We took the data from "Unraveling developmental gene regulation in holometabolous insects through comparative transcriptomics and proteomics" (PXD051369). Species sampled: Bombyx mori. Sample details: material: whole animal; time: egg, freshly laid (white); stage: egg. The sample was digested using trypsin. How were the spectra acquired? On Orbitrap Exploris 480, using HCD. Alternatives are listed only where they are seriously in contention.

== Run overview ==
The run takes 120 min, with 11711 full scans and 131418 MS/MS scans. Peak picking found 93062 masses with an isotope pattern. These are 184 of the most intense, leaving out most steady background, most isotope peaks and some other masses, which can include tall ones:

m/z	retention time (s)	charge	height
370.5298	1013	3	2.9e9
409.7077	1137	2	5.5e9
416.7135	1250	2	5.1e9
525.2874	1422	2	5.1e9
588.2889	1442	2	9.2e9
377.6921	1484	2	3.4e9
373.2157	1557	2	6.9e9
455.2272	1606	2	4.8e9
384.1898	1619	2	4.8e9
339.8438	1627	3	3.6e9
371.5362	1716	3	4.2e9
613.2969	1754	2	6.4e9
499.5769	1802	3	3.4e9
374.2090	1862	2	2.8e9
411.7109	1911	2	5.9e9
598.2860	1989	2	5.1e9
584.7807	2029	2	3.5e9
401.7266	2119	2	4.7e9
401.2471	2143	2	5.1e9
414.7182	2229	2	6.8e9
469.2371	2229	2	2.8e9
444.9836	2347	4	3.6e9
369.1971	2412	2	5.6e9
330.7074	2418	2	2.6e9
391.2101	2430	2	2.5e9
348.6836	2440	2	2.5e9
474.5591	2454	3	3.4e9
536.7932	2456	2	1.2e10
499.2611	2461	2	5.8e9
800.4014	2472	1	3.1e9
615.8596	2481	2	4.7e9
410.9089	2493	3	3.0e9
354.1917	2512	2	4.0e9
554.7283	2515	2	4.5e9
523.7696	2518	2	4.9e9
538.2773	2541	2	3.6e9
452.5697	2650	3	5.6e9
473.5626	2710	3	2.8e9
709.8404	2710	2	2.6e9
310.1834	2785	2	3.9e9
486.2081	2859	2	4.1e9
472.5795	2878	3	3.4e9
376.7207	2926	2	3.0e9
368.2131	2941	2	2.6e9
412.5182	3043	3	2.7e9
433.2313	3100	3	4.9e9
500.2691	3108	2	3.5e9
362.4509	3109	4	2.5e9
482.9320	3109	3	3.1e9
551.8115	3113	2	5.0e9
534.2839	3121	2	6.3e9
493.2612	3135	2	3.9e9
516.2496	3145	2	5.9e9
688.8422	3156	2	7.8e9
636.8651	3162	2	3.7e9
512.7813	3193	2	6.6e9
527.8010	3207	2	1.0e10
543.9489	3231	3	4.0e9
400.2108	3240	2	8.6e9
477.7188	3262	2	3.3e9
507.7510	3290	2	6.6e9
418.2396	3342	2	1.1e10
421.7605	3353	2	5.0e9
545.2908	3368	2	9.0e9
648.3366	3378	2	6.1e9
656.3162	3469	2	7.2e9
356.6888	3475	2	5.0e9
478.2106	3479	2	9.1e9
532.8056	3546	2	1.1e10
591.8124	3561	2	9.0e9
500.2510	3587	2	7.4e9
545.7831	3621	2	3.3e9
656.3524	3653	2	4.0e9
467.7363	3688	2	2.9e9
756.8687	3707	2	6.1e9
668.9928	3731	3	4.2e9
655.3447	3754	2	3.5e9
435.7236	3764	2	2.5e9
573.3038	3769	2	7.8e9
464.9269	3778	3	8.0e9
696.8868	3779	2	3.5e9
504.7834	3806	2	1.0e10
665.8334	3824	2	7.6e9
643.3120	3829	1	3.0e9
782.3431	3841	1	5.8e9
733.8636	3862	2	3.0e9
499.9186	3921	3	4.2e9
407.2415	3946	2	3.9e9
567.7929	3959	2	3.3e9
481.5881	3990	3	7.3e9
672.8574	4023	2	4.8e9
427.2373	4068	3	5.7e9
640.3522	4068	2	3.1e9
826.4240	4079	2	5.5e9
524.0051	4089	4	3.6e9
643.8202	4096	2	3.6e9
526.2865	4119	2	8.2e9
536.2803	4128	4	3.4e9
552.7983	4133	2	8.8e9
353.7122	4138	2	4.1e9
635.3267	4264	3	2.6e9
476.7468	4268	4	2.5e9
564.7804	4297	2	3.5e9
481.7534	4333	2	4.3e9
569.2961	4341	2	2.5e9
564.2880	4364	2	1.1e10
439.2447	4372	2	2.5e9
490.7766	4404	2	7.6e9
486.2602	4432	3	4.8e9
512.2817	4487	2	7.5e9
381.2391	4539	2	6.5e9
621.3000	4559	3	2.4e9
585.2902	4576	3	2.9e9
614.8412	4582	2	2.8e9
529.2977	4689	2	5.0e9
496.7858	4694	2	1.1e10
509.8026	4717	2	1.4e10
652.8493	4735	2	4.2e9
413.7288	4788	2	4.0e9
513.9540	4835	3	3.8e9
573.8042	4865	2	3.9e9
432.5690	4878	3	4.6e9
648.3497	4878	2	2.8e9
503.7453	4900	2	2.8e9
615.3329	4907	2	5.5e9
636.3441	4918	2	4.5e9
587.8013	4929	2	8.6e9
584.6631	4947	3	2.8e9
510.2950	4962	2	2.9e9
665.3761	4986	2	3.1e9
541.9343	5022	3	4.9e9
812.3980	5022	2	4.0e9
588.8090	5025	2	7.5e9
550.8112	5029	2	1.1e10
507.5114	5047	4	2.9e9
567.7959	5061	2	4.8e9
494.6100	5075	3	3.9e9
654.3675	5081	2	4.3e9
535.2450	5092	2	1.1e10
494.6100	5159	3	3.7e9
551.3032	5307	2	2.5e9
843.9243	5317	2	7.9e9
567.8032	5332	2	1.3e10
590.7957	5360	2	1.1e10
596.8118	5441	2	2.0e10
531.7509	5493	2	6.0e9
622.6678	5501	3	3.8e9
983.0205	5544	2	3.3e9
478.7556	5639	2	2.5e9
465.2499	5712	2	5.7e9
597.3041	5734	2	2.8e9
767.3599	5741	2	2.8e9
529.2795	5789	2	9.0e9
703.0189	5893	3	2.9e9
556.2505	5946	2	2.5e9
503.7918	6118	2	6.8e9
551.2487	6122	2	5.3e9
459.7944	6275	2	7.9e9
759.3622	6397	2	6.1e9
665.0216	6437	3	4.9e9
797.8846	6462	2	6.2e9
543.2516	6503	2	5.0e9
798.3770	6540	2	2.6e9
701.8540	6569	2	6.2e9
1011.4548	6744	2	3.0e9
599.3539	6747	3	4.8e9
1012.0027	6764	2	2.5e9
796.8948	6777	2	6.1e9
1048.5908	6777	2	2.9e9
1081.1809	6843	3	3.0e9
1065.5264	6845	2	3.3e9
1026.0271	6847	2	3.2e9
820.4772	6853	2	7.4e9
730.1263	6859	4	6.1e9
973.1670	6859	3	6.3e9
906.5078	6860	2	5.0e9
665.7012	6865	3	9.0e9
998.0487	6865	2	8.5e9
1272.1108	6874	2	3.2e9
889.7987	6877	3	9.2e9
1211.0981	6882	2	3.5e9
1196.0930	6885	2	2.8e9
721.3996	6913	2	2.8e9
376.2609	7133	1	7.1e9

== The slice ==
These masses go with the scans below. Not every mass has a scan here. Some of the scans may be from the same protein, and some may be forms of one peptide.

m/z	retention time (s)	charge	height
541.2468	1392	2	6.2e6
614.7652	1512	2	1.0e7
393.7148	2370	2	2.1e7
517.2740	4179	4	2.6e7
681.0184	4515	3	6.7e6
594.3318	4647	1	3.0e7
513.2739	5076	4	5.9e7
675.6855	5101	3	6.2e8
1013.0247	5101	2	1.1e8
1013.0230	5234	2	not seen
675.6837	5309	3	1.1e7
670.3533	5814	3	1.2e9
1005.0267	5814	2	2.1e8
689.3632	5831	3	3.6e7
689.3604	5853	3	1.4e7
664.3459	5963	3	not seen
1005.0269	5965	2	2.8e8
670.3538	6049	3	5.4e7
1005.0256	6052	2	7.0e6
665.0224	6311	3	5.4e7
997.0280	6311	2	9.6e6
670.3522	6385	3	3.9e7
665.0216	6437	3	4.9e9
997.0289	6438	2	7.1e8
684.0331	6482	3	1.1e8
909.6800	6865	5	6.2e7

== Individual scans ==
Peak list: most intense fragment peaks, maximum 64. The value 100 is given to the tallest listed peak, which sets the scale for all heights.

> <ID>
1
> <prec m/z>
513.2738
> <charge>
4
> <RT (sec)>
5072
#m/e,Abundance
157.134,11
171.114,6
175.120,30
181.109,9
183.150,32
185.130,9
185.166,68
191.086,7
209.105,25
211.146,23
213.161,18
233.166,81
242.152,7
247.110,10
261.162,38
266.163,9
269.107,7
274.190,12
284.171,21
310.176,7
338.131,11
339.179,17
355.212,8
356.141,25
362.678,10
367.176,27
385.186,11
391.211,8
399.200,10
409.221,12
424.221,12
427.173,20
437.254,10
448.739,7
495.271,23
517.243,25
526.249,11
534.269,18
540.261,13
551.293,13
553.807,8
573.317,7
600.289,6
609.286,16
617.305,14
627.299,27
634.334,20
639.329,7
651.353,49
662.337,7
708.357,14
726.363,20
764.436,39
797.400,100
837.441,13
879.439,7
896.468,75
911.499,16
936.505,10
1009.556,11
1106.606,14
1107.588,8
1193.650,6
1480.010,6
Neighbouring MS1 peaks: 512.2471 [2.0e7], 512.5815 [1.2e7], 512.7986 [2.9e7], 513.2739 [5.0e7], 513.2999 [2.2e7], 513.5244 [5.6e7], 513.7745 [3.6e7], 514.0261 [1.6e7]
Fragment annotation:
| m/z | ion |
|---|---|
| 175.120 | y1 |
| 274.190 | y2 |
| 437.254 | y3 |
| 551.293 | y4 |
| 213.161 | b2 |
| 896.468 | b8 |
| 448.739 | b8^2+ |
| 1106.606 | b10 |
| 553.807 | b10^2+ |
| 534.269 | y4-17 |
| 185.166 | a2 |
Leading candidate: IVSMH(cam)ALSPIVYMNYVR
Estimated confidence: 15%
Alternatives: (cam)-IVSMHALSPIVYMNYVR 10%; something else 75%
The fragments leave the site open.
Source protein: Egg-specific protein (693022, Q17219), if the peptide is right

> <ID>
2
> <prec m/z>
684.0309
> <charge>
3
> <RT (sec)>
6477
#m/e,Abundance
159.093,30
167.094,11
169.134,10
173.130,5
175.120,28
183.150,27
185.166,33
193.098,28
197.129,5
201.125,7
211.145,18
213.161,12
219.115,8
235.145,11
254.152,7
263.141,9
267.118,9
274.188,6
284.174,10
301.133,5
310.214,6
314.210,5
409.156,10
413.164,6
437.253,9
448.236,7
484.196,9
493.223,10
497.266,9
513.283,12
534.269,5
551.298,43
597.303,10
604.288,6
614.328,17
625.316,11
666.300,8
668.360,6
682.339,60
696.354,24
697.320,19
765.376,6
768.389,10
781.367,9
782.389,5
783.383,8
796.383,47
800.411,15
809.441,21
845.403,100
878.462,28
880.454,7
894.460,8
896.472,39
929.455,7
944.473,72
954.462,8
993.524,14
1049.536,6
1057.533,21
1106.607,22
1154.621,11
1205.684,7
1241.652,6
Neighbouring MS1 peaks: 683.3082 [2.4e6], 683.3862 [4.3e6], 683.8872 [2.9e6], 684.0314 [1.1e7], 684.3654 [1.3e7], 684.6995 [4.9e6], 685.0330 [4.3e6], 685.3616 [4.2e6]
Fragment annotation:
| m/z | ion |
|---|---|
| 175.120 | y1 |
| 274.188 | y2 |
| 437.253 | y3 |
| 551.298 | y4 |
| 682.339 | y5 |
| 845.403 | y6 |
| 944.473 | y7 |
| 1241.652 | y10 |
| 213.161 | b2 |
| 625.316 | b5 |
| 696.354 | b6 |
| 809.441 | b7 |
| 896.472 | b8 |
| 993.524 | b9 |
| 497.266 | b9^2+ |
| 1106.607 | b10 |
| 1205.684 | b11 |
| 534.269 | y4-17 |
| 878.462 | b8-18 |
| 185.166 | a2 |
| 668.360 | a6 |
| 173.130 | LS-28 internal |
| 183.150 | PI-28 internal |
| 201.125 | LS internal |
| 211.145 | PI internal |
| 235.145 | VY-28 internal |
| 263.141 | VY internal |
| 310.214 | PIV internal |
| 409.156 | YMN internal |
| 413.164 | SMH(cam) internal |
Leading candidate: IVSMH(cam)ALSPIVYMNYVR
Estimated confidence: 60%
Alternatives: IVSM(cam)HALSPIVYMNYVR 10%; something else 30%
The fragments leave the site open.
Source protein: Egg-specific protein (693022, Q17219), if the peptide is right

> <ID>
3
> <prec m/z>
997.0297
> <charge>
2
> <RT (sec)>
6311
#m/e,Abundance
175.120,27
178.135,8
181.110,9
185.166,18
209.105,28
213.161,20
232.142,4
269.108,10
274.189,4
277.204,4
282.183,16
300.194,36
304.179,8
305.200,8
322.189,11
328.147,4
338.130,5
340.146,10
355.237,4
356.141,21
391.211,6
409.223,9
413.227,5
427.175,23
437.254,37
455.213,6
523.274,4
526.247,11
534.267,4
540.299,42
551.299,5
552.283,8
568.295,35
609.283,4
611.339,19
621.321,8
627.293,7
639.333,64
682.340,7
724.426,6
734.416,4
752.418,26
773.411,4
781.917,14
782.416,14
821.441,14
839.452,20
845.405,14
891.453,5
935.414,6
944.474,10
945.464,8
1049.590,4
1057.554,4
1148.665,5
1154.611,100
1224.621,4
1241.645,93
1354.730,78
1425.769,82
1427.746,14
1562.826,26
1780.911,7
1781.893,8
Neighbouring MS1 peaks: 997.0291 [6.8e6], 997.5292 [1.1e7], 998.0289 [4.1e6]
Fragment annotation:
| m/z | ion |
|---|---|
| 175.120 | y1 |
| 274.189 | y2 |
| 437.254 | y3 |
| 551.299 | y4 |
| 682.340 | y5 |
| 845.405 | y6 |
| 944.474 | y7 |
| 1057.554 | y8 |
| 1154.611 | y9 |
| 1241.645 | y10 |
| 621.321 | y10^2+ |
| 1354.730 | y11 |
| 1425.769 | y12 |
| 1562.826 | y13 |
| 781.917 | y13^2+ |
| 1780.911 | y15 |
| 213.161 | b2 |
| 300.194 | b3 |
| 568.295 | b5 |
| 639.333 | b6 |
| 752.418 | b7 |
| 839.452 | b8 |
| 1049.590 | b10 |
| 1148.665 | b11 |
| 534.267 | y4-17 |
| 1224.621 | y10-17 |
| 773.411 | y13-17^2+ |
| 282.183 | b3-18 |
| 413.227 | b4-18 |
| 821.441 | b8-18 |
| 185.166 | a2 |
| 540.299 | a5 |
| 611.339 | a6 |
| 724.426 | a7 |
| 181.110 | HA-28 internal |
| 209.105 | HA internal |
| 269.108 | MH internal |
| 322.189 | HAL internal |
| 338.130 | SMH-18 internal |
| 340.146 | MHA internal |
| 356.141 | SMH internal |
| 409.223 | HALS internal |
| 455.213 | VSMH internal |
| 782.416 | y13^2+ iso1 |
Leading candidate: IVSMHALSPIVYMNYVR
Estimated confidence: 99%
Alternatives: none
Source protein: Egg-specific protein (693022, Q17219)

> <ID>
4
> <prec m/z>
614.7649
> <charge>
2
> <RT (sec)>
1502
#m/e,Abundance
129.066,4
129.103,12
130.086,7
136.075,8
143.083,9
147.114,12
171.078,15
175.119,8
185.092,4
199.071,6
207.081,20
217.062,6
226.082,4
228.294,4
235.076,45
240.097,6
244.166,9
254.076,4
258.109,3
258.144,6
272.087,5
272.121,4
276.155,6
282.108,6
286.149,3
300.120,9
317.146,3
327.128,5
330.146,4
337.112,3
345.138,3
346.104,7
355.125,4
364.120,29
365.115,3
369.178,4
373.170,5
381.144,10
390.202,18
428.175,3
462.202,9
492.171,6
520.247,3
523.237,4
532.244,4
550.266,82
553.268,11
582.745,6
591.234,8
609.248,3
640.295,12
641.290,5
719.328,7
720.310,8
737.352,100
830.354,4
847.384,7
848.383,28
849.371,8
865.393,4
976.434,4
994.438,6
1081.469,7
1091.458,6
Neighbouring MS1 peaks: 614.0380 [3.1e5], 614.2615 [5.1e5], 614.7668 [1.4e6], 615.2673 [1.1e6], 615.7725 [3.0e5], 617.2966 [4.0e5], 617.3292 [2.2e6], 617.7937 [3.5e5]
Fragment annotation:
| m/z | ion |
|---|---|
| 147.114 | y1 |
| 276.155 | y2 |
| 390.202 | y3 |
| 553.268 | y4 |
| 640.295 | y5 |
| 737.352 | y6 |
| 369.178 | y6^2+ |
| 865.393 | y7 |
| 994.438 | y8 |
| 1081.469 | y9 |
| 235.076 | b2 |
| 364.120 | b3 |
| 492.171 | b4 |
| 129.103 | y1-18 |
| 130.086 | y1-17 |
| 258.144 | y2-18 |
| 373.170 | y3-17 |
| 719.328 | y6-18 |
| 720.310 | y6-17 |
| 847.384 | y7-18 |
| 848.383 | y7-17 |
| 976.434 | y8-18 |
| 532.244 | y9-18^2+ |
| 171.078 | b2-64 |
| 217.062 | b2-18 |
| 300.120 | b3-64 |
| 346.104 | b3-18 |
| 207.081 | a2 |
| 185.092 | PS internal |
| 240.097 | EQ-18 internal |
| 258.109 | EQ internal |
| 462.202 | PSYN internal |
| 136.075 | immonium Y |
Leading candidate: M(ox)SEQPSYNEK
Estimated confidence: 99%
Alternatives: none
Source protein: Egg-specific protein (693022, Q17219)

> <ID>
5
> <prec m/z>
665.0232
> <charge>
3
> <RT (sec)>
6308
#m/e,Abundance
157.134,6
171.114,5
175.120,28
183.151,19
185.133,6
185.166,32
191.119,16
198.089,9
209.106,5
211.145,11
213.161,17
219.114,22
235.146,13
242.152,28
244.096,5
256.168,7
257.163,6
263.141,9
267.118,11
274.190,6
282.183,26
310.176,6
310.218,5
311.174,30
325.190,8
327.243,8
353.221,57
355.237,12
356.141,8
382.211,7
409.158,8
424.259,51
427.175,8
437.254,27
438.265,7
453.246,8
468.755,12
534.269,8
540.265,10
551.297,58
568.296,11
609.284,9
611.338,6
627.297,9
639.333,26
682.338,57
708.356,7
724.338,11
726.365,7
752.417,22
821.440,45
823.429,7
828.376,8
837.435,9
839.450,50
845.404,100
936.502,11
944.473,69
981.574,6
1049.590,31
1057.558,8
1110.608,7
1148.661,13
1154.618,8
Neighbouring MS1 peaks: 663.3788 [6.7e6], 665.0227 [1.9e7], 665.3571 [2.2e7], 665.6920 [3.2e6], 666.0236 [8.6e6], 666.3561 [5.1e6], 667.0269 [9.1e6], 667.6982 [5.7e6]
The same neutral mass as scan 3, at another charge and at about the same time. Recurring here: scan 3's y2, y3, y4, y5, y6, y7, y8 and y9.
Fragment annotation:
| m/z | ion |
|---|---|
| 175.120 | y1 |
| 274.190 | y2 |
| 437.254 | y3 |
| 551.297 | y4 |
| 682.338 | y5 |
| 845.404 | y6 |
| 944.473 | y7 |
| 1057.558 | y8 |
| 1154.618 | y9 |
| 213.161 | b2 |
| 568.296 | b5 |
| 639.333 | b6 |
| 752.417 | b7 |
| 839.450 | b8 |
| 936.502 | b9 |
| 468.755 | b9^2+ |
| 1049.590 | b10 |
| 1148.661 | b11 |
| 257.163 | y2-17 |
| 534.269 | y4-17 |
| 828.376 | y6-17 |
| 282.183 | b3-18 |
| 821.440 | b8-18 |
| 185.166 | a2 |
| 611.338 | a6 |
| 183.151 | PI-28 internal |
| 209.106 | HA internal |
| 211.145 | PI internal |
| 235.146 | VY-28 internal |
| 263.141 | VY internal |
| 356.141 | SMH internal |
| 409.158 | YMN internal |
Leading candidate: IVSMHALSPIVYMNYVR
Estimated confidence: 99%
Alternatives: none
Source protein: Egg-specific protein (693022, Q17219)

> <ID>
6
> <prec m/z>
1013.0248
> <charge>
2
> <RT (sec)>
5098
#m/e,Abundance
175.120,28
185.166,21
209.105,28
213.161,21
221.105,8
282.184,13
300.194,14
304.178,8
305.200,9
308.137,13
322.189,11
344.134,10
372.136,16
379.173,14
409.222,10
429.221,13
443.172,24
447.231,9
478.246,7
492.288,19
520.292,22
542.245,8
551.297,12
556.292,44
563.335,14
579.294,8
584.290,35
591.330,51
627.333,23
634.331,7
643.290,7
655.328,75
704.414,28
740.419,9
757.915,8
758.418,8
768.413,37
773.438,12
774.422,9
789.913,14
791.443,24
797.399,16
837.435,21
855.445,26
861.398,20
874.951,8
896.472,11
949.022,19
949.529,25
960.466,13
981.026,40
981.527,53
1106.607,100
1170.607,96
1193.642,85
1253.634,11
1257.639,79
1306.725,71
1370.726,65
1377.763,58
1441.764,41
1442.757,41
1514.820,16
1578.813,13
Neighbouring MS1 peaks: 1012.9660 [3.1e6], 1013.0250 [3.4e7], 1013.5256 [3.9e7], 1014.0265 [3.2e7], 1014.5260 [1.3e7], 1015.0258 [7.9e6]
Against scan 5, the neutral mass is about 31.99 Da heavier. Recurring here: scan 5's b2, y1 and y4.
Fragment annotation:
| m/z | ion |
|---|---|
| 175.120 | y1 |
| 551.297 | y4 |
| 861.398 | y6 |
| 960.466 | y7 |
| 1170.607 | y9 |
| 1257.639 | y10 |
| 1370.726 | y11 |
| 1441.764 | y12 |
| 1578.813 | y13 |
| 789.913 | y13^2+ |
| 213.161 | b2 |
| 300.194 | b3 |
| 447.231 | b4 |
| 584.290 | b5 |
| 655.328 | b6 |
| 768.413 | b7 |
| 855.445 | b8 |
| 634.331 | y5-64 |
| 797.399 | y6-64 |
| 896.472 | y7-64 |
| 1106.607 | y9-64 |
| 1193.642 | y10-64 |
| 1306.725 | y11-64 |
| 1377.763 | y12-64 |
| 1514.820 | y13-64 |
| 757.915 | y13-64^2+ |
| 282.184 | b3-18 |
| 429.221 | b4-18 |
| 520.292 | b5-64 |
| 591.330 | b6-64 |
| 704.414 | b7-64 |
| 791.443 | b8-64 |
| 837.435 | b8-18 |
| 185.166 | a2 |
| 556.292 | a5 |
| 627.333 | a6 |
| 740.419 | a7 |
| 981.026 | prec-64^2+ |
| 322.189 | HAL internal |
| 372.136 | SM(ox)H internal |
| 409.222 | HALS internal |
| 443.172 | SM(ox)HA internal |
| 758.418 | y13-64^2+ iso1 |
| 981.527 | prec-64^2+ iso1 |
| 1442.757 | y12 iso1 |
Leading candidate: IVSM(ox)HALSPIVYM(ox)NYVR
Estimated confidence: 99%
Alternatives: none
Source protein: Egg-specific protein (693022, Q17219)

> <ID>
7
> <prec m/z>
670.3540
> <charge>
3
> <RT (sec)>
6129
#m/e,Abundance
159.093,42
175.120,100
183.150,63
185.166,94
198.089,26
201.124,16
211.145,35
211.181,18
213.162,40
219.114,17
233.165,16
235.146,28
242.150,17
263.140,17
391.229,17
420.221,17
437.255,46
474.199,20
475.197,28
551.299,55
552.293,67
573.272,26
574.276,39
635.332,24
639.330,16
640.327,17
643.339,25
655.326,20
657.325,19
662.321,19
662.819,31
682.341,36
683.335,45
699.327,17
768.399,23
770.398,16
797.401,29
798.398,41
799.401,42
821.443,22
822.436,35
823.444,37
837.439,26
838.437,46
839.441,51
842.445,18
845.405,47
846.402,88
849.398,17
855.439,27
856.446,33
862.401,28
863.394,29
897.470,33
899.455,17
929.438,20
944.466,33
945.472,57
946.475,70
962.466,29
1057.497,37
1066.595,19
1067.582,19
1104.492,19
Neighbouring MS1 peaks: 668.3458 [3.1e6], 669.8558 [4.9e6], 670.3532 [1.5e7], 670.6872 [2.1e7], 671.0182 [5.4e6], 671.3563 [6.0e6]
Compared with scan 6, this peptide measures about 15.99 Da lighter. Shared peaks include scan 6's b2, b6, b8, y1 and y4. Moved by the same mass: that scan's y6 to 845.405, y7 to 944.466.
Fragment annotation:
| m/z | ion |
|---|---|
| 175.120 | y1 |
| 437.255 | y3 |
| 551.299 | y4 |
| 682.341 | y5 |
| 845.405 | y6 |
| 944.466 | y7 |
| 213.162 | b2 |
| 655.326 | b6 |
| 855.439 | b8 |
| 837.439 | b8-18 |
| 185.166 | a2 |
Leading candidate: IVSM(ox)HALSPIVYMNYVR
Estimated confidence: 99%
Alternatives: none
Source protein: Egg-specific protein (693022, Q17219)

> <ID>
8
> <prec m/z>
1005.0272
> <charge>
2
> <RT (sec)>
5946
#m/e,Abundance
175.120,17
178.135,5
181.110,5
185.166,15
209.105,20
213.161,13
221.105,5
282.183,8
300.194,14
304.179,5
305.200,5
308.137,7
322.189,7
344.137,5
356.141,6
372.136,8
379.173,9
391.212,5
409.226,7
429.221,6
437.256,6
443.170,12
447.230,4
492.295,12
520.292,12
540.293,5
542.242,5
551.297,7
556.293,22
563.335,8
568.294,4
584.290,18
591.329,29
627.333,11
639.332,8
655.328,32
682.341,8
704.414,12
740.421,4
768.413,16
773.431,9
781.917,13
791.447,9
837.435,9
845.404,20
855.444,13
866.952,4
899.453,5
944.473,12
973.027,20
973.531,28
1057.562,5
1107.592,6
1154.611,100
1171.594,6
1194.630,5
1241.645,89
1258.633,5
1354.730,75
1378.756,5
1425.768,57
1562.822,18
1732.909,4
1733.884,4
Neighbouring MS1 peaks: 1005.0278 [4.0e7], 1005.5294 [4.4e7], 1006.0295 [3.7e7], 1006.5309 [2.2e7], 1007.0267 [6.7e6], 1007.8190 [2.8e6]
The same neutral mass as scan 7, at another charge, but 3 min earlier. Shared peaks include scan 7's b6, b8, y1, y3, y4, y5, y6 and y7.
Fragment annotation:
| m/z | ion |
|---|---|
| 175.120 | y1 |
| 437.256 | y3 |
| 551.297 | y4 |
| 682.341 | y5 |
| 845.404 | y6 |
| 944.473 | y7 |
| 1057.562 | y8 |
| 1154.611 | y9 |
| 1241.645 | y10 |
| 1354.730 | y11 |
| 1425.768 | y12 |
| 1562.822 | y13 |
| 781.917 | y13^2+ |
| 213.161 | b2 |
| 300.194 | b3 |
| 447.230 | b4 |
| 584.290 | b5 |
| 655.328 | b6 |
| 768.413 | b7 |
| 855.444 | b8 |
| 282.183 | b3-18 |
| 429.221 | b4-18 |
| 520.292 | b5-64 |
| 591.329 | b6-64 |
| 704.414 | b7-64 |
| 791.447 | b8-64 |
| 837.435 | b8-18 |
| 185.166 | a2 |
| 556.293 | a5 |
| 627.333 | a6 |
| 740.421 | a7 |
| 973.027 | prec-64^2+ |
| 181.110 | HA-28 internal |
| 209.105 | HA internal |
| 322.189 | HAL internal |
| 356.141 | M(ox)HA internal |
| 372.136 | SM(ox)H internal |
| 409.226 | HALS internal |
| 973.531 | prec-64^2+ iso1 |
Leading candidate: IVSM(ox)HALSPIVYMNYVR
Estimated confidence: 99%
Alternatives: none
Source protein: Egg-specific protein (693022, Q17219)

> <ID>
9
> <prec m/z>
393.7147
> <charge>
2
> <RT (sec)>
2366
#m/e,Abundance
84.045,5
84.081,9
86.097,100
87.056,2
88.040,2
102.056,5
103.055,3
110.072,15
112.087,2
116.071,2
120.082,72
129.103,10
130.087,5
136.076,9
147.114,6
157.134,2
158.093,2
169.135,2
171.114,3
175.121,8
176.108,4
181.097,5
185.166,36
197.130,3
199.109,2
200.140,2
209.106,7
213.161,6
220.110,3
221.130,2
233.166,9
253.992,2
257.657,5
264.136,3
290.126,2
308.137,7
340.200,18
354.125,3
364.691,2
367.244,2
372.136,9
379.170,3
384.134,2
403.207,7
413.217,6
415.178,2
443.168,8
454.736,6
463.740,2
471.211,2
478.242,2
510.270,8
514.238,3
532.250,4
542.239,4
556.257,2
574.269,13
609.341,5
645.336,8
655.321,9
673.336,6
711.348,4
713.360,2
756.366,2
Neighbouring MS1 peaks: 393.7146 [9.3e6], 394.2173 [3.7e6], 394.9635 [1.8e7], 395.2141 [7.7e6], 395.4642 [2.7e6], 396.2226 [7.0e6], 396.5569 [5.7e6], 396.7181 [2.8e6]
Fragment annotation:
| m/z | ion |
|---|---|
| 340.200 | y3 |
| 574.269 | y5 |
| 673.336 | y6 |
| 213.161 | b2 |
| 655.321 | b6 |
| 510.270 | y5-64 |
| 556.257 | y5-18 |
| 609.341 | y6-64 |
| 185.166 | a2 |
| 209.106 | HA internal |
| 354.125 | SM(ox)H-18 internal |
| 372.136 | SM(ox)H internal |
| 86.097 | immonium L/I |
| 110.072 | immonium H |
Leading candidate: IVSM(ox)HAL
Estimated confidence: 50%
Alternatives: something else 50%
Source protein: Egg-specific protein (693022, Q17219), if the peptide is right

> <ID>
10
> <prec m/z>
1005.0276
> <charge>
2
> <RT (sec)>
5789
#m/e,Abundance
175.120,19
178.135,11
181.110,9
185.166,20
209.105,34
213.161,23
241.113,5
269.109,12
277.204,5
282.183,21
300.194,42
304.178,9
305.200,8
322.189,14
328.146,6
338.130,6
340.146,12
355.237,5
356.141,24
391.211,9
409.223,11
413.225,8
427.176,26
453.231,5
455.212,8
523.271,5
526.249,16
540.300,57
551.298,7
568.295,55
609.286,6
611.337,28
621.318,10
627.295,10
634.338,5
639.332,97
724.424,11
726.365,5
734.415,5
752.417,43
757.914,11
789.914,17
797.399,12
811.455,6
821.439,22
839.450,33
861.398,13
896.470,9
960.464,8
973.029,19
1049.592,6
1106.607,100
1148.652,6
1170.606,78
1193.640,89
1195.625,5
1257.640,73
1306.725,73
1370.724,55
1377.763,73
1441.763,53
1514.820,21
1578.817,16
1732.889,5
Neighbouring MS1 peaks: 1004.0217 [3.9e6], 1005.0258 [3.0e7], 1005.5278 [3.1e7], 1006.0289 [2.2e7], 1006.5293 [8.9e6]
Same neutral mass as scan 7, in a different charge state, but 6 min earlier. A modification may sit on another residue here, which would move the fragments between the two sites. Shared peaks include scan 7's b2, y1 and y4.
Fragment annotation:
| m/z | ion |
|---|---|
| 175.120 | y1 |
| 551.298 | y4 |
| 861.398 | y6 |
| 960.464 | y7 |
| 1170.606 | y9 |
| 1257.640 | y10 |
| 1370.724 | y11 |
| 1441.763 | y12 |
| 1578.817 | y13 |
| 789.914 | y13^2+ |
| 213.161 | b2 |
| 300.194 | b3 |
| 568.295 | b5 |
| 639.332 | b6 |
| 752.417 | b7 |
| 839.450 | b8 |
| 1049.592 | b10 |
| 1148.652 | b11 |
| 634.338 | y5-64 |
| 797.399 | y6-64 |
| 896.470 | y7-64 |
| 1106.607 | y9-64 |
| 1193.640 | y10-64 |
| 1306.725 | y11-64 |
| 1377.763 | y12-64 |
| 1514.820 | y13-64 |
| 757.914 | y13-64^2+ |
| 1732.889 | y15-64 |
| 282.183 | b3-18 |
| 413.225 | b4-18 |
| 621.318 | b6-18 |
| 821.439 | b8-18 |
| 185.166 | a2 |
| 540.300 | a5 |
| 611.337 | a6 |
| 724.424 | a7 |
| 811.455 | a8 |
| 973.029 | prec-64^2+ |
| 181.110 | HA-28 internal |
| 209.105 | HA internal |
| 241.113 | MH-28 internal |
| 269.109 | MH internal |
| 322.189 | HAL internal |
| 338.130 | SMH-18 internal |
| 340.146 | MHA internal |
| 356.141 | SMH internal |
| 409.223 | HALS internal |
| 427.176 | SMHA internal |
| 453.231 | MHAL internal |
| 455.212 | VSMH internal |
Leading candidate: IVSMHALSPIVYM(ox)NYVR
Estimated confidence: 99%
Alternatives: none
Source protein: Egg-specific protein (693022, Q17219)

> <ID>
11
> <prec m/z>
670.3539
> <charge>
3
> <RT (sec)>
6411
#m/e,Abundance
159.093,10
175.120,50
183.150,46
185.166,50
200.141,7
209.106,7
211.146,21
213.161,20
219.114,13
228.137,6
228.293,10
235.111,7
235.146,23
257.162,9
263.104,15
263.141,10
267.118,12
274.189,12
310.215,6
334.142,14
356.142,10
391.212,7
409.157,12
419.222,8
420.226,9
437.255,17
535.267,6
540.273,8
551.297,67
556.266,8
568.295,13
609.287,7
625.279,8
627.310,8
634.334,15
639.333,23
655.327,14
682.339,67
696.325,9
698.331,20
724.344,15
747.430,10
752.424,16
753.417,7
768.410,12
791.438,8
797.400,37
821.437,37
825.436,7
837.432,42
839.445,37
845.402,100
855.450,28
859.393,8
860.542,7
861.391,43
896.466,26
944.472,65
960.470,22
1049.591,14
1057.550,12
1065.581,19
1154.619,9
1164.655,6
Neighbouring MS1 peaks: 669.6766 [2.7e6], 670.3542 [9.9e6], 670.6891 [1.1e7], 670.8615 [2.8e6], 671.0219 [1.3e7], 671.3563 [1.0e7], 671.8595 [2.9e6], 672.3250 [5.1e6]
The same neutral mass as scan 8, at another charge, but 8 min later. Shared peaks include scan 8's y1, y3, y4, y5, y6, y7, y8 and y9.
Fragment annotation:
| m/z | ion |
|---|---|
| 175.120 | y1 |
| 274.189 | y2 |
| 437.255 | y3 |
| 551.297 | y4 |
| 682.339 | y5 |
| 845.402 | y6 |
| 944.472 | y7 |
| 1057.550 | y8 |
| 1154.619 | y9 |
| 213.161 | b2 |
| 655.327 | b6 |
| 768.410 | b7 |
| 855.450 | b8 |
| 1065.581 | b10 |
| 1164.655 | b11 |
| 257.162 | y2-17 |
| 420.226 | y3-17 |
| 837.432 | b8-18 |
| 419.222 | b8-18^2+ |
| 185.166 | a2 |
| 183.150 | PI-28 internal |
| 209.106 | HA internal |
| 211.146 | PI internal |
| 235.146 | VY-28 internal |
| 263.141 | VY internal |
| 310.215 | PIV internal |
| 356.142 | M(ox)HA internal |
| 409.157 | YMN internal |
Leading candidate: IVSM(ox)HALSPIVYMNYVR
Estimated confidence: 98%
Alternatives: none
Source protein: Egg-specific protein (693022, Q17219)

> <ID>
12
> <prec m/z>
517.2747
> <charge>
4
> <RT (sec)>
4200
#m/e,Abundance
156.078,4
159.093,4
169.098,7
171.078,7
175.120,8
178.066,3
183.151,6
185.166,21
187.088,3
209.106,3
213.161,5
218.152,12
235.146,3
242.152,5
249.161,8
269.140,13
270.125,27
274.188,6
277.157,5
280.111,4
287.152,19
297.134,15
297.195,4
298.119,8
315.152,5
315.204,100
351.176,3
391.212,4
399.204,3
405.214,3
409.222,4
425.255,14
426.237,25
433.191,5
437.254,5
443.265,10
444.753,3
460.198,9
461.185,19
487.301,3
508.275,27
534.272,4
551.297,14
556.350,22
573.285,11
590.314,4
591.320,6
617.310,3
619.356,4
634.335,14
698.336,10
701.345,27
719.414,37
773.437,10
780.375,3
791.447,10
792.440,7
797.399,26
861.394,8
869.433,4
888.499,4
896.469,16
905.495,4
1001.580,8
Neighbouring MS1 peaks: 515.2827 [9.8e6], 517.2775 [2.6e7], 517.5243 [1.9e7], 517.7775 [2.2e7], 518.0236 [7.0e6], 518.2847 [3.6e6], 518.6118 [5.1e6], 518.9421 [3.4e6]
Fragment annotation:
| m/z | ion |
|---|---|
| 175.120 | y1 |
| 274.188 | y2 |
| 437.254 | y3 |
| 551.297 | y4 |
| 698.336 | y5 |
| 861.394 | y6 |
| 213.161 | b2 |
| 405.214 | b7^2+ |
| 896.469 | b8 |
| 534.272 | y4-17 |
| 634.335 | y5-64 |
| 797.399 | y6-64 |
| 185.166 | a2 |
Leading candidate: IVSMH(cam)ALSPIVYM(ox)NYVR
Estimated confidence: 20%
Alternatives: (cam)-IVSMHALSPIVYM(ox)NYVR 15%; something else 65%
The fragments leave the site open.
Source protein: Egg-specific protein (693022, Q17219), if the peptide is right

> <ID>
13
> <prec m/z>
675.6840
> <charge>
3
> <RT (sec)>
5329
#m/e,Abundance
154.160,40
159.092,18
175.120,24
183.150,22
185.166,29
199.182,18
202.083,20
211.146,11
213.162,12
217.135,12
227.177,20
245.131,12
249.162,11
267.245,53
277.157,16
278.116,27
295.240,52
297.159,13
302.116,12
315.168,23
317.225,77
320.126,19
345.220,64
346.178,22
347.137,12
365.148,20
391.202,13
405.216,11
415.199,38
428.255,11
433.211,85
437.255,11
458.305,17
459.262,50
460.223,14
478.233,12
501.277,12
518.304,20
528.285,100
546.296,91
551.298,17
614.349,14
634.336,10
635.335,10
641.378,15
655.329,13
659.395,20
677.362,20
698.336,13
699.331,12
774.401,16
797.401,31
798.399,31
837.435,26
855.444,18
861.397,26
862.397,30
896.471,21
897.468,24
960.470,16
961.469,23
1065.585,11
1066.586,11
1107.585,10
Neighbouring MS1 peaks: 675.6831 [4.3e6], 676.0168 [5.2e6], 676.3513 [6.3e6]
Same neutral mass as scan 6, at another charge, but 4 min later. The peaks in common include scan 6's b2, b6, b8, y1, y4, y6 and y7.
Fragment annotation:
| m/z | ion |
|---|---|
| 175.120 | y1 |
| 437.255 | y3 |
| 551.298 | y4 |
| 698.336 | y5 |
| 861.397 | y6 |
| 960.470 | y7 |
| 213.162 | b2 |
| 655.329 | b6 |
| 855.444 | b8 |
| 1065.585 | b10 |
| 634.336 | y5-64 |
| 797.401 | y6-64 |
| 896.471 | y7-64 |
| 837.435 | b8-18 |
| 185.166 | a2 |
| 798.399 | y6-64 iso1 |
| 897.468 | y7-64 iso1 |
| 1066.586 | b10 iso1 |
Leading candidate: IVSM(ox)HALSPIVYM(ox)NYVR
Estimated confidence: 90%
Alternatives: none
Source protein: Egg-specific protein (693022, Q17219)

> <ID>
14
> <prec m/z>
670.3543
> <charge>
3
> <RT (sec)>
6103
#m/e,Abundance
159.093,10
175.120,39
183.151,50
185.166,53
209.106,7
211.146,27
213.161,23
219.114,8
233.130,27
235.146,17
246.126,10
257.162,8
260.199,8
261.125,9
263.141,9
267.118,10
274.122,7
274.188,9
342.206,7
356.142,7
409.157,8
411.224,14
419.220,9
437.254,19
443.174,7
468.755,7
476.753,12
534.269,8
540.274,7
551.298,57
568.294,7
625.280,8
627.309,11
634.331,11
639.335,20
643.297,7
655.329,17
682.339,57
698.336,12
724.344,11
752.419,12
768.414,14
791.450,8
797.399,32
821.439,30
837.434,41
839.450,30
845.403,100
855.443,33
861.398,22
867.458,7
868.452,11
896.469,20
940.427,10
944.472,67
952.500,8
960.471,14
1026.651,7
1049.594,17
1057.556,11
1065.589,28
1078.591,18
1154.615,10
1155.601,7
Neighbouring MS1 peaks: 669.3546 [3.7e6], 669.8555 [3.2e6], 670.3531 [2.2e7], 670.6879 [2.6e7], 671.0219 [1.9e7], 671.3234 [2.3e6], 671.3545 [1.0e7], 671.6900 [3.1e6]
Same neutral mass as scan 10, at another charge, but 5 min later. A modification may sit on another residue here, which would move the fragments between the two sites. Shared peaks include that scan's b2, y1 and y4.
Fragment annotation:
| m/z | ion |
|---|---|
| 175.120 | y1 |
| 274.188 | y2 |
| 437.254 | y3 |
| 551.298 | y4 |
| 682.339 | y5 |
| 845.403 | y6 |
| 944.472 | y7 |
| 1057.556 | y8 |
| 1154.615 | y9 |
| 213.161 | b2 |
| 655.329 | b6 |
| 768.414 | b7 |
| 855.443 | b8 |
| 952.500 | b9 |
| 476.753 | b9^2+ |
| 1065.589 | b10 |
| 257.162 | y2-17 |
| 534.269 | y4-17 |
| 791.450 | b8-64 |
| 837.434 | b8-18 |
| 419.220 | b8-18^2+ |
| 185.166 | a2 |
| 183.151 | PI-28 internal |
| 209.106 | HA internal |
| 211.146 | PI internal |
| 235.146 | VY-28 internal |
| 263.141 | VY internal |
| 356.142 | M(ox)HA internal |
| 409.157 | YMN internal |
| 443.174 | SM(ox)HA internal |
Leading candidate: IVSM(ox)HALSPIVYMNYVR
Estimated confidence: 98%
Alternatives: none
Source protein: Egg-specific protein (693022, Q17219)

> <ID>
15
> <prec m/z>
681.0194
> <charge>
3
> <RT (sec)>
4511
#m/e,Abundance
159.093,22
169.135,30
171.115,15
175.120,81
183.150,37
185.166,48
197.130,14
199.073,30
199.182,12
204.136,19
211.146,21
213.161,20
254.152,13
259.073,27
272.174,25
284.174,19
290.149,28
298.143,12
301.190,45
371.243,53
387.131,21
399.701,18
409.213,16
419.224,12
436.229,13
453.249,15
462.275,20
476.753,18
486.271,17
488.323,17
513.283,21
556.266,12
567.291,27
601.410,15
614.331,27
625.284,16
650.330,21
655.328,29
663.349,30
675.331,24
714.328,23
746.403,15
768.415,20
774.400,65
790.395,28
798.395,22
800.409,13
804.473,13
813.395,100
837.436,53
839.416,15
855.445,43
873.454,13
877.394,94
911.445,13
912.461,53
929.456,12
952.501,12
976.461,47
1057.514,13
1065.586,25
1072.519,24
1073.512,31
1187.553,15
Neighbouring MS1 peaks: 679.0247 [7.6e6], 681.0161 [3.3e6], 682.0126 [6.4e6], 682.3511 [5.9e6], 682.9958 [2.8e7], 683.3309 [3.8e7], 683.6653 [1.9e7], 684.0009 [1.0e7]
Relative to scan 6, this peptide measures about 16.00 Da heavier. Recurring here: that scan's b2, b6, b7, b8 and y1. Shifted by that mass: scan 6's y6 to 877.394, y7 to 976.461.
Fragment annotation:
| m/z | ion |
|---|---|
| 175.120 | y1 |
| 714.328 | y5 |
| 877.394 | y6 |
| 976.461 | y7 |
| 213.161 | b2 |
| 655.328 | b6 |
| 768.415 | b7 |
| 855.445 | b8 |
| 952.501 | b9 |
| 476.753 | b9^2+ |
| 1065.586 | b10 |
| 1072.519 | y8-17 |
| 837.436 | b8-18 |
| 419.224 | b8-18^2+ |
| 185.166 | a2 |
Leading candidate: IVSM(ox)HALSPIVYM(diox)NYVR
Estimated confidence: 75%
Alternatives: IVSMH(ox)ALSPIVYM(diox)NYVR 10%; something else 15%
The fragments leave the site open.
Source protein: Egg-specific protein (693022, Q17219)

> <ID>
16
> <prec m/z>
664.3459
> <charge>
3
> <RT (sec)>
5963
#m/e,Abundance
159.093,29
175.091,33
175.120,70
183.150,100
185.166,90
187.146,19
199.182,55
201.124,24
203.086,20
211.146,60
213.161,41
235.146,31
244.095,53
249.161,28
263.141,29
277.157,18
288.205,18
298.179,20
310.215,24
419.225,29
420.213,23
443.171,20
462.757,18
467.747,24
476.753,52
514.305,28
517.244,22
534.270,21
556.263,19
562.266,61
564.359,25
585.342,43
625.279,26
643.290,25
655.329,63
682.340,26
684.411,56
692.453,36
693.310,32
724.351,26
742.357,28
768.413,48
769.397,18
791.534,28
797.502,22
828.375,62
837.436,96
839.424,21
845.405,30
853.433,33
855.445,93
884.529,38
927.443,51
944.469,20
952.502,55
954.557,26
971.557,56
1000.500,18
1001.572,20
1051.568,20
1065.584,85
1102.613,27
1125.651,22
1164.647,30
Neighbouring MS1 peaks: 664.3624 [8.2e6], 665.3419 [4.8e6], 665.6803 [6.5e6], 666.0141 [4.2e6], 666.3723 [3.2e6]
Fragment annotation: no assignments
Leading candidate: unassigned

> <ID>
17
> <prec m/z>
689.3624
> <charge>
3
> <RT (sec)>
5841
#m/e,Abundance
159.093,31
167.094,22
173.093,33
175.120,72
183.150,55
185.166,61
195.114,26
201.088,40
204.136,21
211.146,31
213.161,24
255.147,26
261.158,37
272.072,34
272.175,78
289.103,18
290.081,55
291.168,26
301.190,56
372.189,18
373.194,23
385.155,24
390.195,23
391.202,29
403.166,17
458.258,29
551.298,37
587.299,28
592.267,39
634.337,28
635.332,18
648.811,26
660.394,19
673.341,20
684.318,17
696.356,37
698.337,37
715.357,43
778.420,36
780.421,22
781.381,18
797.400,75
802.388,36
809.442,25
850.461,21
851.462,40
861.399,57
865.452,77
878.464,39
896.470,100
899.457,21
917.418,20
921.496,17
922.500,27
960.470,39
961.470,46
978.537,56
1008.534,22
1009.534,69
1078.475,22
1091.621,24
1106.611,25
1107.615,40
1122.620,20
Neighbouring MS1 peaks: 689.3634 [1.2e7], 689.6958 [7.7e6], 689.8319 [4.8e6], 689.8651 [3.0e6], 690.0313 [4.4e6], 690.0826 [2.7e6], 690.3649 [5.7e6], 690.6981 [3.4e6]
Compared with scan 6, the neutral mass is about 41.03 Da heavier. The peaks in common include scan 6's b2, y1, y4, y6 and y7. Moved by the same mass: that scan's b6 to 696.356, b7 to 809.442, b8 to 896.470.
Fragment annotation:
| m/z | ion |
|---|---|
| 175.120 | y1 |
| 551.298 | y4 |
| 698.337 | y5 |
| 861.399 | y6 |
| 960.470 | y7 |
| 213.161 | b2 |
| 696.356 | b6 |
| 809.442 | b7 |
| 896.470 | b8 |
| 1106.611 | b10 |
| 634.337 | y5-64 |
| 797.400 | y6-64 |
| 878.464 | b8-18 |
| 185.166 | a2 |
| 961.470 | y7 iso1 |
Leading candidate: IVSMH(cam)ALSPIVYM(ox)NYVR
Estimated confidence: 60%
Alternatives: IVSM(cam)HALSPIVYM(ox)NYVR 10%; something else 30%
The fragments leave the site open.
Source protein: Egg-specific protein (693022, Q17219), if the peptide is right

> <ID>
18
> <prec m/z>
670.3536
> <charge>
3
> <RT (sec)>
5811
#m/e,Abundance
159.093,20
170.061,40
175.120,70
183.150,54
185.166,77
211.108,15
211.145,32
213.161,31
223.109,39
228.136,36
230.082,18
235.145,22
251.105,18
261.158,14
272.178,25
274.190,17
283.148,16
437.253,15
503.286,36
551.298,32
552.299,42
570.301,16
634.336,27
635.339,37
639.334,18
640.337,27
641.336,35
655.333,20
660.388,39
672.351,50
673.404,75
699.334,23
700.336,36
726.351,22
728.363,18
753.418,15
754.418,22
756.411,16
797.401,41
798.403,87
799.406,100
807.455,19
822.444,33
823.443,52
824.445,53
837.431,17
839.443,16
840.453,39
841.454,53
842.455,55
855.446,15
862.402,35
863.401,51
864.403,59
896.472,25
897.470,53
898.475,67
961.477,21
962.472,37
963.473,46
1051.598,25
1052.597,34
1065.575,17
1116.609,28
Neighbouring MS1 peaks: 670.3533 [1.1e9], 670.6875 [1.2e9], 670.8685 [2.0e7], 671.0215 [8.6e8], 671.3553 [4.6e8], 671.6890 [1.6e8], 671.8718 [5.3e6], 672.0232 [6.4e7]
Same neutral mass as scan 8, in a different charge state, but 2 min earlier. The peaks in common include that scan's b2, b6, b8, y1, y3 and y4.
Fragment annotation:
| m/z | ion |
|---|---|
| 175.120 | y1 |
| 274.190 | y2 |
| 437.253 | y3 |
| 551.298 | y4 |
| 213.161 | b2 |
| 655.333 | b6 |
| 855.446 | b8 |
| 1065.575 | b10 |
| 837.431 | b8-18 |
| 185.166 | a2 |
Leading candidate: IVSM(ox)HALSPIVYMNYVR
Estimated confidence: 80%
Alternatives: IVSMHALSPIVYM(ox)NYVR 5%
The fragments leave the site open.
Source protein: Egg-specific protein (693022, Q17219)

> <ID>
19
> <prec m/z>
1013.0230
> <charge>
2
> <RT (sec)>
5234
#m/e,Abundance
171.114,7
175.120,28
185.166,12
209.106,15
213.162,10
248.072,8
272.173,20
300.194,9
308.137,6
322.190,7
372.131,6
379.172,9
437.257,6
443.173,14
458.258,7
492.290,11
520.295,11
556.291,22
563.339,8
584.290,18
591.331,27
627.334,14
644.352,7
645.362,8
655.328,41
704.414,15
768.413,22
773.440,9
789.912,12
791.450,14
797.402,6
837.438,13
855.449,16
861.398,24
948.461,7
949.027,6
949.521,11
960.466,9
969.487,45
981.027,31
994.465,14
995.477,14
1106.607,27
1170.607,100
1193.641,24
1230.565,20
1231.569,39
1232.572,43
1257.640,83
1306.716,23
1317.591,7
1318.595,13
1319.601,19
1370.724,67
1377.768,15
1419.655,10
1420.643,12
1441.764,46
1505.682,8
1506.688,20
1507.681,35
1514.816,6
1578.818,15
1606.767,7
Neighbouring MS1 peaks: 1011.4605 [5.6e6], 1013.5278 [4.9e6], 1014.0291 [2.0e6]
Same neutral mass as scan 13, in a different charge state, but 2 min earlier. The peaks in common include that scan's b2, b6, b8, y1, y3, y6 and y7.
Fragment annotation:
| m/z | ion |
|---|---|
| 175.120 | y1 |
| 437.257 | y3 |
| 861.398 | y6 |
| 960.466 | y7 |
| 1170.607 | y9 |
| 1257.640 | y10 |
| 1370.724 | y11 |
| 1441.764 | y12 |
| 1578.818 | y13 |
| 789.912 | y13^2+ |
| 213.162 | b2 |
| 300.194 | b3 |
| 584.290 | b5 |
| 655.328 | b6 |
| 768.413 | b7 |
| 855.449 | b8 |
| 797.402 | y6-64 |
| 1106.607 | y9-64 |
| 1193.641 | y10-64 |
| 1377.768 | y12-64 |
| 1514.816 | y13-64 |
| 520.295 | b5-64 |
| 591.331 | b6-64 |
| 704.414 | b7-64 |
| 791.450 | b8-64 |
| 837.438 | b8-18 |
| 185.166 | a2 |
| 556.291 | a5 |
| 627.334 | a6 |
| 981.027 | prec-64^2+ |
| 209.106 | HA internal |
| 322.190 | HAL internal |
| 443.173 | SM(ox)HA internal |
Leading candidate: IVSM(ox)HALSPIVYM(ox)NYVR
Estimated confidence: 99%
Alternatives: none
Source protein: Egg-specific protein (693022, Q17219)
Probable second peptide in the scan: GLSC(cam)VSTSPGESC(cam)ELWPR, charge 2, m/z 1011.46; its peaks: b2 171.114, y2 272.173, y3 458.258, y10 1230.565, y11 1317.591, y13 1505.682

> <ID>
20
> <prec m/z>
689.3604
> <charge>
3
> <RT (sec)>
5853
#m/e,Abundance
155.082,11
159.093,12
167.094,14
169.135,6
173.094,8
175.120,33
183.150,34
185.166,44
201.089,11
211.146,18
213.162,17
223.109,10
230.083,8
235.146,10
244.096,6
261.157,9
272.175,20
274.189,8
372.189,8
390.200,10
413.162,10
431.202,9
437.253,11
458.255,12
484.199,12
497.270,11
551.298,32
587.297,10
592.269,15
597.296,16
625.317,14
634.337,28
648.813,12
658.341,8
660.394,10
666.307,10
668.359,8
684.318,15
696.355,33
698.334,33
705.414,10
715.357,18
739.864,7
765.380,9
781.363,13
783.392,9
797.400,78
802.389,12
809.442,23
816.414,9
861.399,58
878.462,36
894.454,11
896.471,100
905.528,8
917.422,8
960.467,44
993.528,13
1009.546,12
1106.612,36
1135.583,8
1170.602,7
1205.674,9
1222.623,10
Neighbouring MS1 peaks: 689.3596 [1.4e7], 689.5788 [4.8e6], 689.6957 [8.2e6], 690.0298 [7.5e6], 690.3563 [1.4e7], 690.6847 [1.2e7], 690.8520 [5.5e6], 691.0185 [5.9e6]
Relative to scan 6, the neutral mass is about 41.02 Da heavier. Recurring here: scan 6's b2, y1, y4, y6, y7 and y9. Moved by the same mass: that scan's b5 to 625.317, b6 to 696.355, b7 to 809.442, b8 to 896.471.
Fragment annotation:
| m/z | ion |
|---|---|
| 175.120 | y1 |
| 274.189 | y2 |
| 437.253 | y3 |
| 551.298 | y4 |
| 698.334 | y5 |
| 861.399 | y6 |
| 431.202 | y6^2+ |
| 960.467 | y7 |
| 1170.602 | y9 |
| 213.162 | b2 |
| 625.317 | b5 |
| 696.355 | b6 |
| 809.442 | b7 |
| 896.471 | b8 |
| 993.528 | b9 |
| 497.270 | b9^2+ |
| 1106.612 | b10 |
| 1205.674 | b11 |
| 634.337 | y5-64 |
| 797.400 | y6-64 |
| 878.462 | b8-18 |
| 185.166 | a2 |
| 668.359 | a6 |
| 183.150 | PI-28 internal |
| 211.146 | PI internal |
| 413.162 | SMH(cam) internal |
| 484.199 | SMH(cam)A internal |
Leading candidate: IVSMH(cam)ALSPIVYM(ox)NYVR
Estimated confidence: 65%
Alternatives: IVSM(cam)HALSPIVYM(ox)NYVR 10%; something else 25%
The fragments leave the site open.
Source protein: Egg-specific protein (693022, Q17219), if the peptide is right

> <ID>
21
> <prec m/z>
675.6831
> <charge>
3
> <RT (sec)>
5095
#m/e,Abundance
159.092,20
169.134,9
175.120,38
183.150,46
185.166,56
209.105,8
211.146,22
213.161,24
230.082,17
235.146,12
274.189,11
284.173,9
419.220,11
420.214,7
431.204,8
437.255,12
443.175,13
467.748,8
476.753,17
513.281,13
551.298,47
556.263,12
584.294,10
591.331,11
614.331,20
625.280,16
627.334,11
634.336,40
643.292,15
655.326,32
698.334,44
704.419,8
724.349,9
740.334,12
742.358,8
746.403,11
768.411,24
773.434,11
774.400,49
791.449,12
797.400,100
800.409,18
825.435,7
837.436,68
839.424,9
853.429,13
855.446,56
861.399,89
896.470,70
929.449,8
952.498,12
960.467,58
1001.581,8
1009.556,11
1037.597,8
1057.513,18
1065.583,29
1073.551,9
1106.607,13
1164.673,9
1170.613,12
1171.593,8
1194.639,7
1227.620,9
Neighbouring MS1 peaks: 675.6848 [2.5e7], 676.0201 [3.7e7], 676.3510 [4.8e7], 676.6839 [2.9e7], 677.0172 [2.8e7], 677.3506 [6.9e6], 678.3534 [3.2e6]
Same precursor as scan 13, but 4 min earlier. Shared peaks include scan 13's b8, b10, y1, y3, y4, y5, y6 and y7.
Fragment annotation:
| m/z | ion |
|---|---|
| 175.120 | y1 |
| 274.189 | y2 |
| 437.255 | y3 |
| 551.298 | y4 |
| 698.334 | y5 |
| 861.399 | y6 |
| 431.204 | y6^2+ |
| 960.467 | y7 |
| 1073.551 | y8 |
| 1170.613 | y9 |
| 213.161 | b2 |
| 584.294 | b5 |
| 655.326 | b6 |
| 768.411 | b7 |
| 855.446 | b8 |
| 952.498 | b9 |
| 476.753 | b9^2+ |
| 1065.583 | b10 |
| 634.336 | y5-64 |
| 797.400 | y6-64 |
| 896.470 | y7-64 |
| 1009.556 | y8-64 |
| 1106.607 | y9-64 |
| 591.331 | b6-64 |
| 704.419 | b7-64 |
| 791.449 | b8-64 |
| 837.436 | b8-18 |
| 419.220 | b8-18^2+ |
| 467.748 | b9-18^2+ |
| 1001.581 | b10-64 |
| 185.166 | a2 |
| 627.334 | a6 |
| 183.150 | PI-28 internal |
| 209.105 | HA internal |
| 211.146 | PI internal |
| 443.175 | SM(ox)HA internal |
Leading candidate: IVSM(ox)HALSPIVYM(ox)NYVR
Estimated confidence: 99%
Alternatives: none
Source protein: Egg-specific protein (693022, Q17219)
Probable second peptide in the scan: VAYHFGVPVGAEWTGTAHK, charge 3, m/z 676.35; its peaks: y2 284.173, y5 513.281, y6 614.331, b7 774.400, y7 800.409, y8 929.449, y10 1057.513, b12 1227.620

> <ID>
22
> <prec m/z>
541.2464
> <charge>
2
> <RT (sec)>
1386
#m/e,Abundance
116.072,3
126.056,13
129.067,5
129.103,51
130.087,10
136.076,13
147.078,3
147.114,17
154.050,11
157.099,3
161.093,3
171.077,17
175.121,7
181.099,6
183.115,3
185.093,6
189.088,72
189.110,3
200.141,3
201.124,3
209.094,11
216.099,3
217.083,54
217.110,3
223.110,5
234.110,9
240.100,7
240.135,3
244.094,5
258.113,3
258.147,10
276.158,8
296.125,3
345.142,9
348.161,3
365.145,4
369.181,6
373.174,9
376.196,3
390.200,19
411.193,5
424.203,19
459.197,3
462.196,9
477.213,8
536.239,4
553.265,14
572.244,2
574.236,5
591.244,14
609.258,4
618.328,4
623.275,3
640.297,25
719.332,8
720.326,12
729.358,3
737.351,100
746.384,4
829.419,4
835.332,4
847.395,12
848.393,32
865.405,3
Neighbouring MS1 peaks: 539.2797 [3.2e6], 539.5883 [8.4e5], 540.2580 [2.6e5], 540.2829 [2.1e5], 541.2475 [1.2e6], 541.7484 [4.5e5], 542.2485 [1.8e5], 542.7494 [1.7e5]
Relative to scan 4, the neutral mass is about 147.04 Da lighter. Shared peaks include that scan's y1, y2, y3, y4, y5, y6, y6^2+ and y7. Shifted by that mass: that scan's b3 to 217.083 (b2 here), b4 to 345.142 (b3 here).
Fragment annotation:
| m/z | ion |
|---|---|
| 147.114 | y1 |
| 276.158 | y2 |
| 390.200 | y3 |
| 553.265 | y4 |
| 640.297 | y5 |
| 737.351 | y6 |
| 369.181 | y6^2+ |
| 865.405 | y7 |
| 217.083 | b2 |
| 345.142 | b3 |
| 129.103 | y1-18 |
| 130.087 | y1-17 |
| 258.147 | y2-18 |
| 373.174 | y3-17 |
| 536.239 | y4-17 |
| 623.275 | y5-17 |
| 720.326 | y6-17 |
| 847.395 | y7-18 |
| 424.203 | y7-18^2+ |
| 189.088 | a2 |
| 157.099 | PS-28 internal |
| 185.093 | PS internal |
| 216.099 | NE-28 internal |
| 244.094 | NE internal |
| 365.145 | SYN internal |
| 591.244 | PSYNE internal |
| 136.076 | immonium Y |
Leading candidate: SEQPSYNEK
Estimated confidence: 99%
Alternatives: none
Source protein: Egg-specific protein (693022, Q17219)

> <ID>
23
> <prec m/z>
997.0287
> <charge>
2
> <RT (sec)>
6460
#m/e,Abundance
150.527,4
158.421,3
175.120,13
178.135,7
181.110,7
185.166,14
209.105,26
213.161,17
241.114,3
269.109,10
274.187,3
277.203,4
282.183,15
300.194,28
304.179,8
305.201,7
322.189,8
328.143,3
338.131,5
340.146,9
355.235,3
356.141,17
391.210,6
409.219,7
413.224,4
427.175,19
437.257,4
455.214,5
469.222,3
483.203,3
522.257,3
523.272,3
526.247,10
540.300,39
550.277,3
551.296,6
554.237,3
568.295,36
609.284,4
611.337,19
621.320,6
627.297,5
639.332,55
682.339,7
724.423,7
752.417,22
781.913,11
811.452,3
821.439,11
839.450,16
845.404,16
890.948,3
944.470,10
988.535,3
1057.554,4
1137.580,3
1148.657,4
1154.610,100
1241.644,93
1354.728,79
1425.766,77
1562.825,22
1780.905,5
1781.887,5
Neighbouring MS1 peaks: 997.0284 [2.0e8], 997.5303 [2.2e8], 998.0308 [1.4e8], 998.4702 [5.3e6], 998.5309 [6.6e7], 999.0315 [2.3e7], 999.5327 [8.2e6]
The same precursor as scan 3, but 2 min later. Recurring here: that scan's y9, y10, y10^2+, y11, y12, y13, y13^2+ and y15.
Fragment annotation:
| m/z | ion |
|---|---|
| 175.120 | y1 |
| 274.187 | y2 |
| 437.257 | y3 |
| 551.296 | y4 |
| 682.339 | y5 |
| 845.404 | y6 |
| 944.470 | y7 |
| 1057.554 | y8 |
| 1154.610 | y9 |
| 1241.644 | y10 |
| 621.320 | y10^2+ |
| 1354.728 | y11 |
| 1425.766 | y12 |
| 1562.825 | y13 |
| 781.913 | y13^2+ |
| 1780.905 | y15 |
| 890.948 | y15^2+ |
| 213.161 | b2 |
| 300.194 | b3 |
| 568.295 | b5 |
| 639.332 | b6 |
| 752.417 | b7 |
| 839.450 | b8 |
| 1148.657 | b11 |
| 1137.580 | y9-17 |
| 282.183 | b3-18 |
| 413.224 | b4-18 |
| 821.439 | b8-18 |
| 185.166 | a2 |
| 540.300 | a5 |
| 611.337 | a6 |
| 724.423 | a7 |
| 811.452 | a8 |
| 181.110 | HA-28 internal |
| 209.105 | HA internal |
| 241.114 | MH-28 internal |
| 269.109 | MH internal |
| 322.189 | HAL internal |
| 338.131 | SMH-18 internal |
| 340.146 | MHA internal |
| 356.141 | SMH internal |
| 409.219 | HALS internal |
| 427.175 | SMHA internal |
Leading candidate: IVSMHALSPIVYMNYVR
Estimated confidence: 99%
Alternatives: none
Source protein: Egg-specific protein (693022, Q17219)

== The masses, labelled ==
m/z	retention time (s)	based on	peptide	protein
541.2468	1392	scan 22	SEQPSYNEK	Egg-specific protein (Q17219)
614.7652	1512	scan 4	M(ox)SEQPSYNEK	Egg-specific protein (Q17219)
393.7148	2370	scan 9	IVSM(ox)HAL (only a guess)	Egg-specific protein (Q17219), if the peptide is right
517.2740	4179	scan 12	IVSMH(cam)ALSPIVYM(ox)NYVR (only a guess)	Egg-specific protein (Q17219), if the peptide is right
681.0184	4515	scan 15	IVSM(ox)HALSPIVYM(diox)NYVR (site uncertain)	Egg-specific protein (Q17219)
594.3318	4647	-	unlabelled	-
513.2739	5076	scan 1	IVSMH(cam)ALSPIVYMNYVR (only a guess)	Egg-specific protein (Q17219), if the peptide is right
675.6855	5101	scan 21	IVSM(ox)HALSPIVYM(ox)NYVR	Egg-specific protein (Q17219)
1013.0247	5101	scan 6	IVSM(ox)HALSPIVYM(ox)NYVR	Egg-specific protein (Q17219)
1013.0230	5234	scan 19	IVSM(ox)HALSPIVYM(ox)NYVR	Egg-specific protein (Q17219)
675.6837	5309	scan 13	IVSM(ox)HALSPIVYM(ox)NYVR	Egg-specific protein (Q17219)
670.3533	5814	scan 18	IVSM(ox)HALSPIVYMNYVR (site uncertain)	Egg-specific protein (Q17219)
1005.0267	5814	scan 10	IVSMHALSPIVYM(ox)NYVR	Egg-specific protein (Q17219)
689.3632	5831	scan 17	IVSMH(cam)ALSPIVYM(ox)NYVR (uncertain)	Egg-specific protein (Q17219), if the peptide is right
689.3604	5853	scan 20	IVSMH(cam)ALSPIVYM(ox)NYVR (uncertain)	Egg-specific protein (Q17219), if the peptide is right
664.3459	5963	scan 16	unlabelled	-
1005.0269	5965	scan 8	IVSM(ox)HALSPIVYMNYVR	Egg-specific protein (Q17219)
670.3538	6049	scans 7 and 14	IVSM(ox)HALSPIVYMNYVR	Egg-specific protein (Q17219)
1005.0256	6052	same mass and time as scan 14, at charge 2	IVSM(ox)HALSPIVYMNYVR	Egg-specific protein (Q17219)
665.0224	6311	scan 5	IVSMHALSPIVYMNYVR	Egg-specific protein (Q17219)
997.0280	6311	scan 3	IVSMHALSPIVYMNYVR	Egg-specific protein (Q17219)
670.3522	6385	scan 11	IVSM(ox)HALSPIVYMNYVR	Egg-specific protein (Q17219)
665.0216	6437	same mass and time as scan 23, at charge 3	IVSMHALSPIVYMNYVR	Egg-specific protein (Q17219)
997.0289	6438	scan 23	IVSMHALSPIVYMNYVR	Egg-specific protein (Q17219)
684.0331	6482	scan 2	IVSMH(cam)ALSPIVYMNYVR (uncertain)	Egg-specific protein (Q17219), if the peptide is right
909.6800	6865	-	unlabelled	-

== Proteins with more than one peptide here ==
- Scans 3, 4, 5, 6, 7, 8, 10, 11, 13, 14, 15, 18, 19, 21, 22 and 23: 3 peptides of Egg-specific protein (693022, Q17219). These scans cover residues 338-364 of its 559 residues. Scans 1, 2, 9, 12, 17 and 20 may belong here too.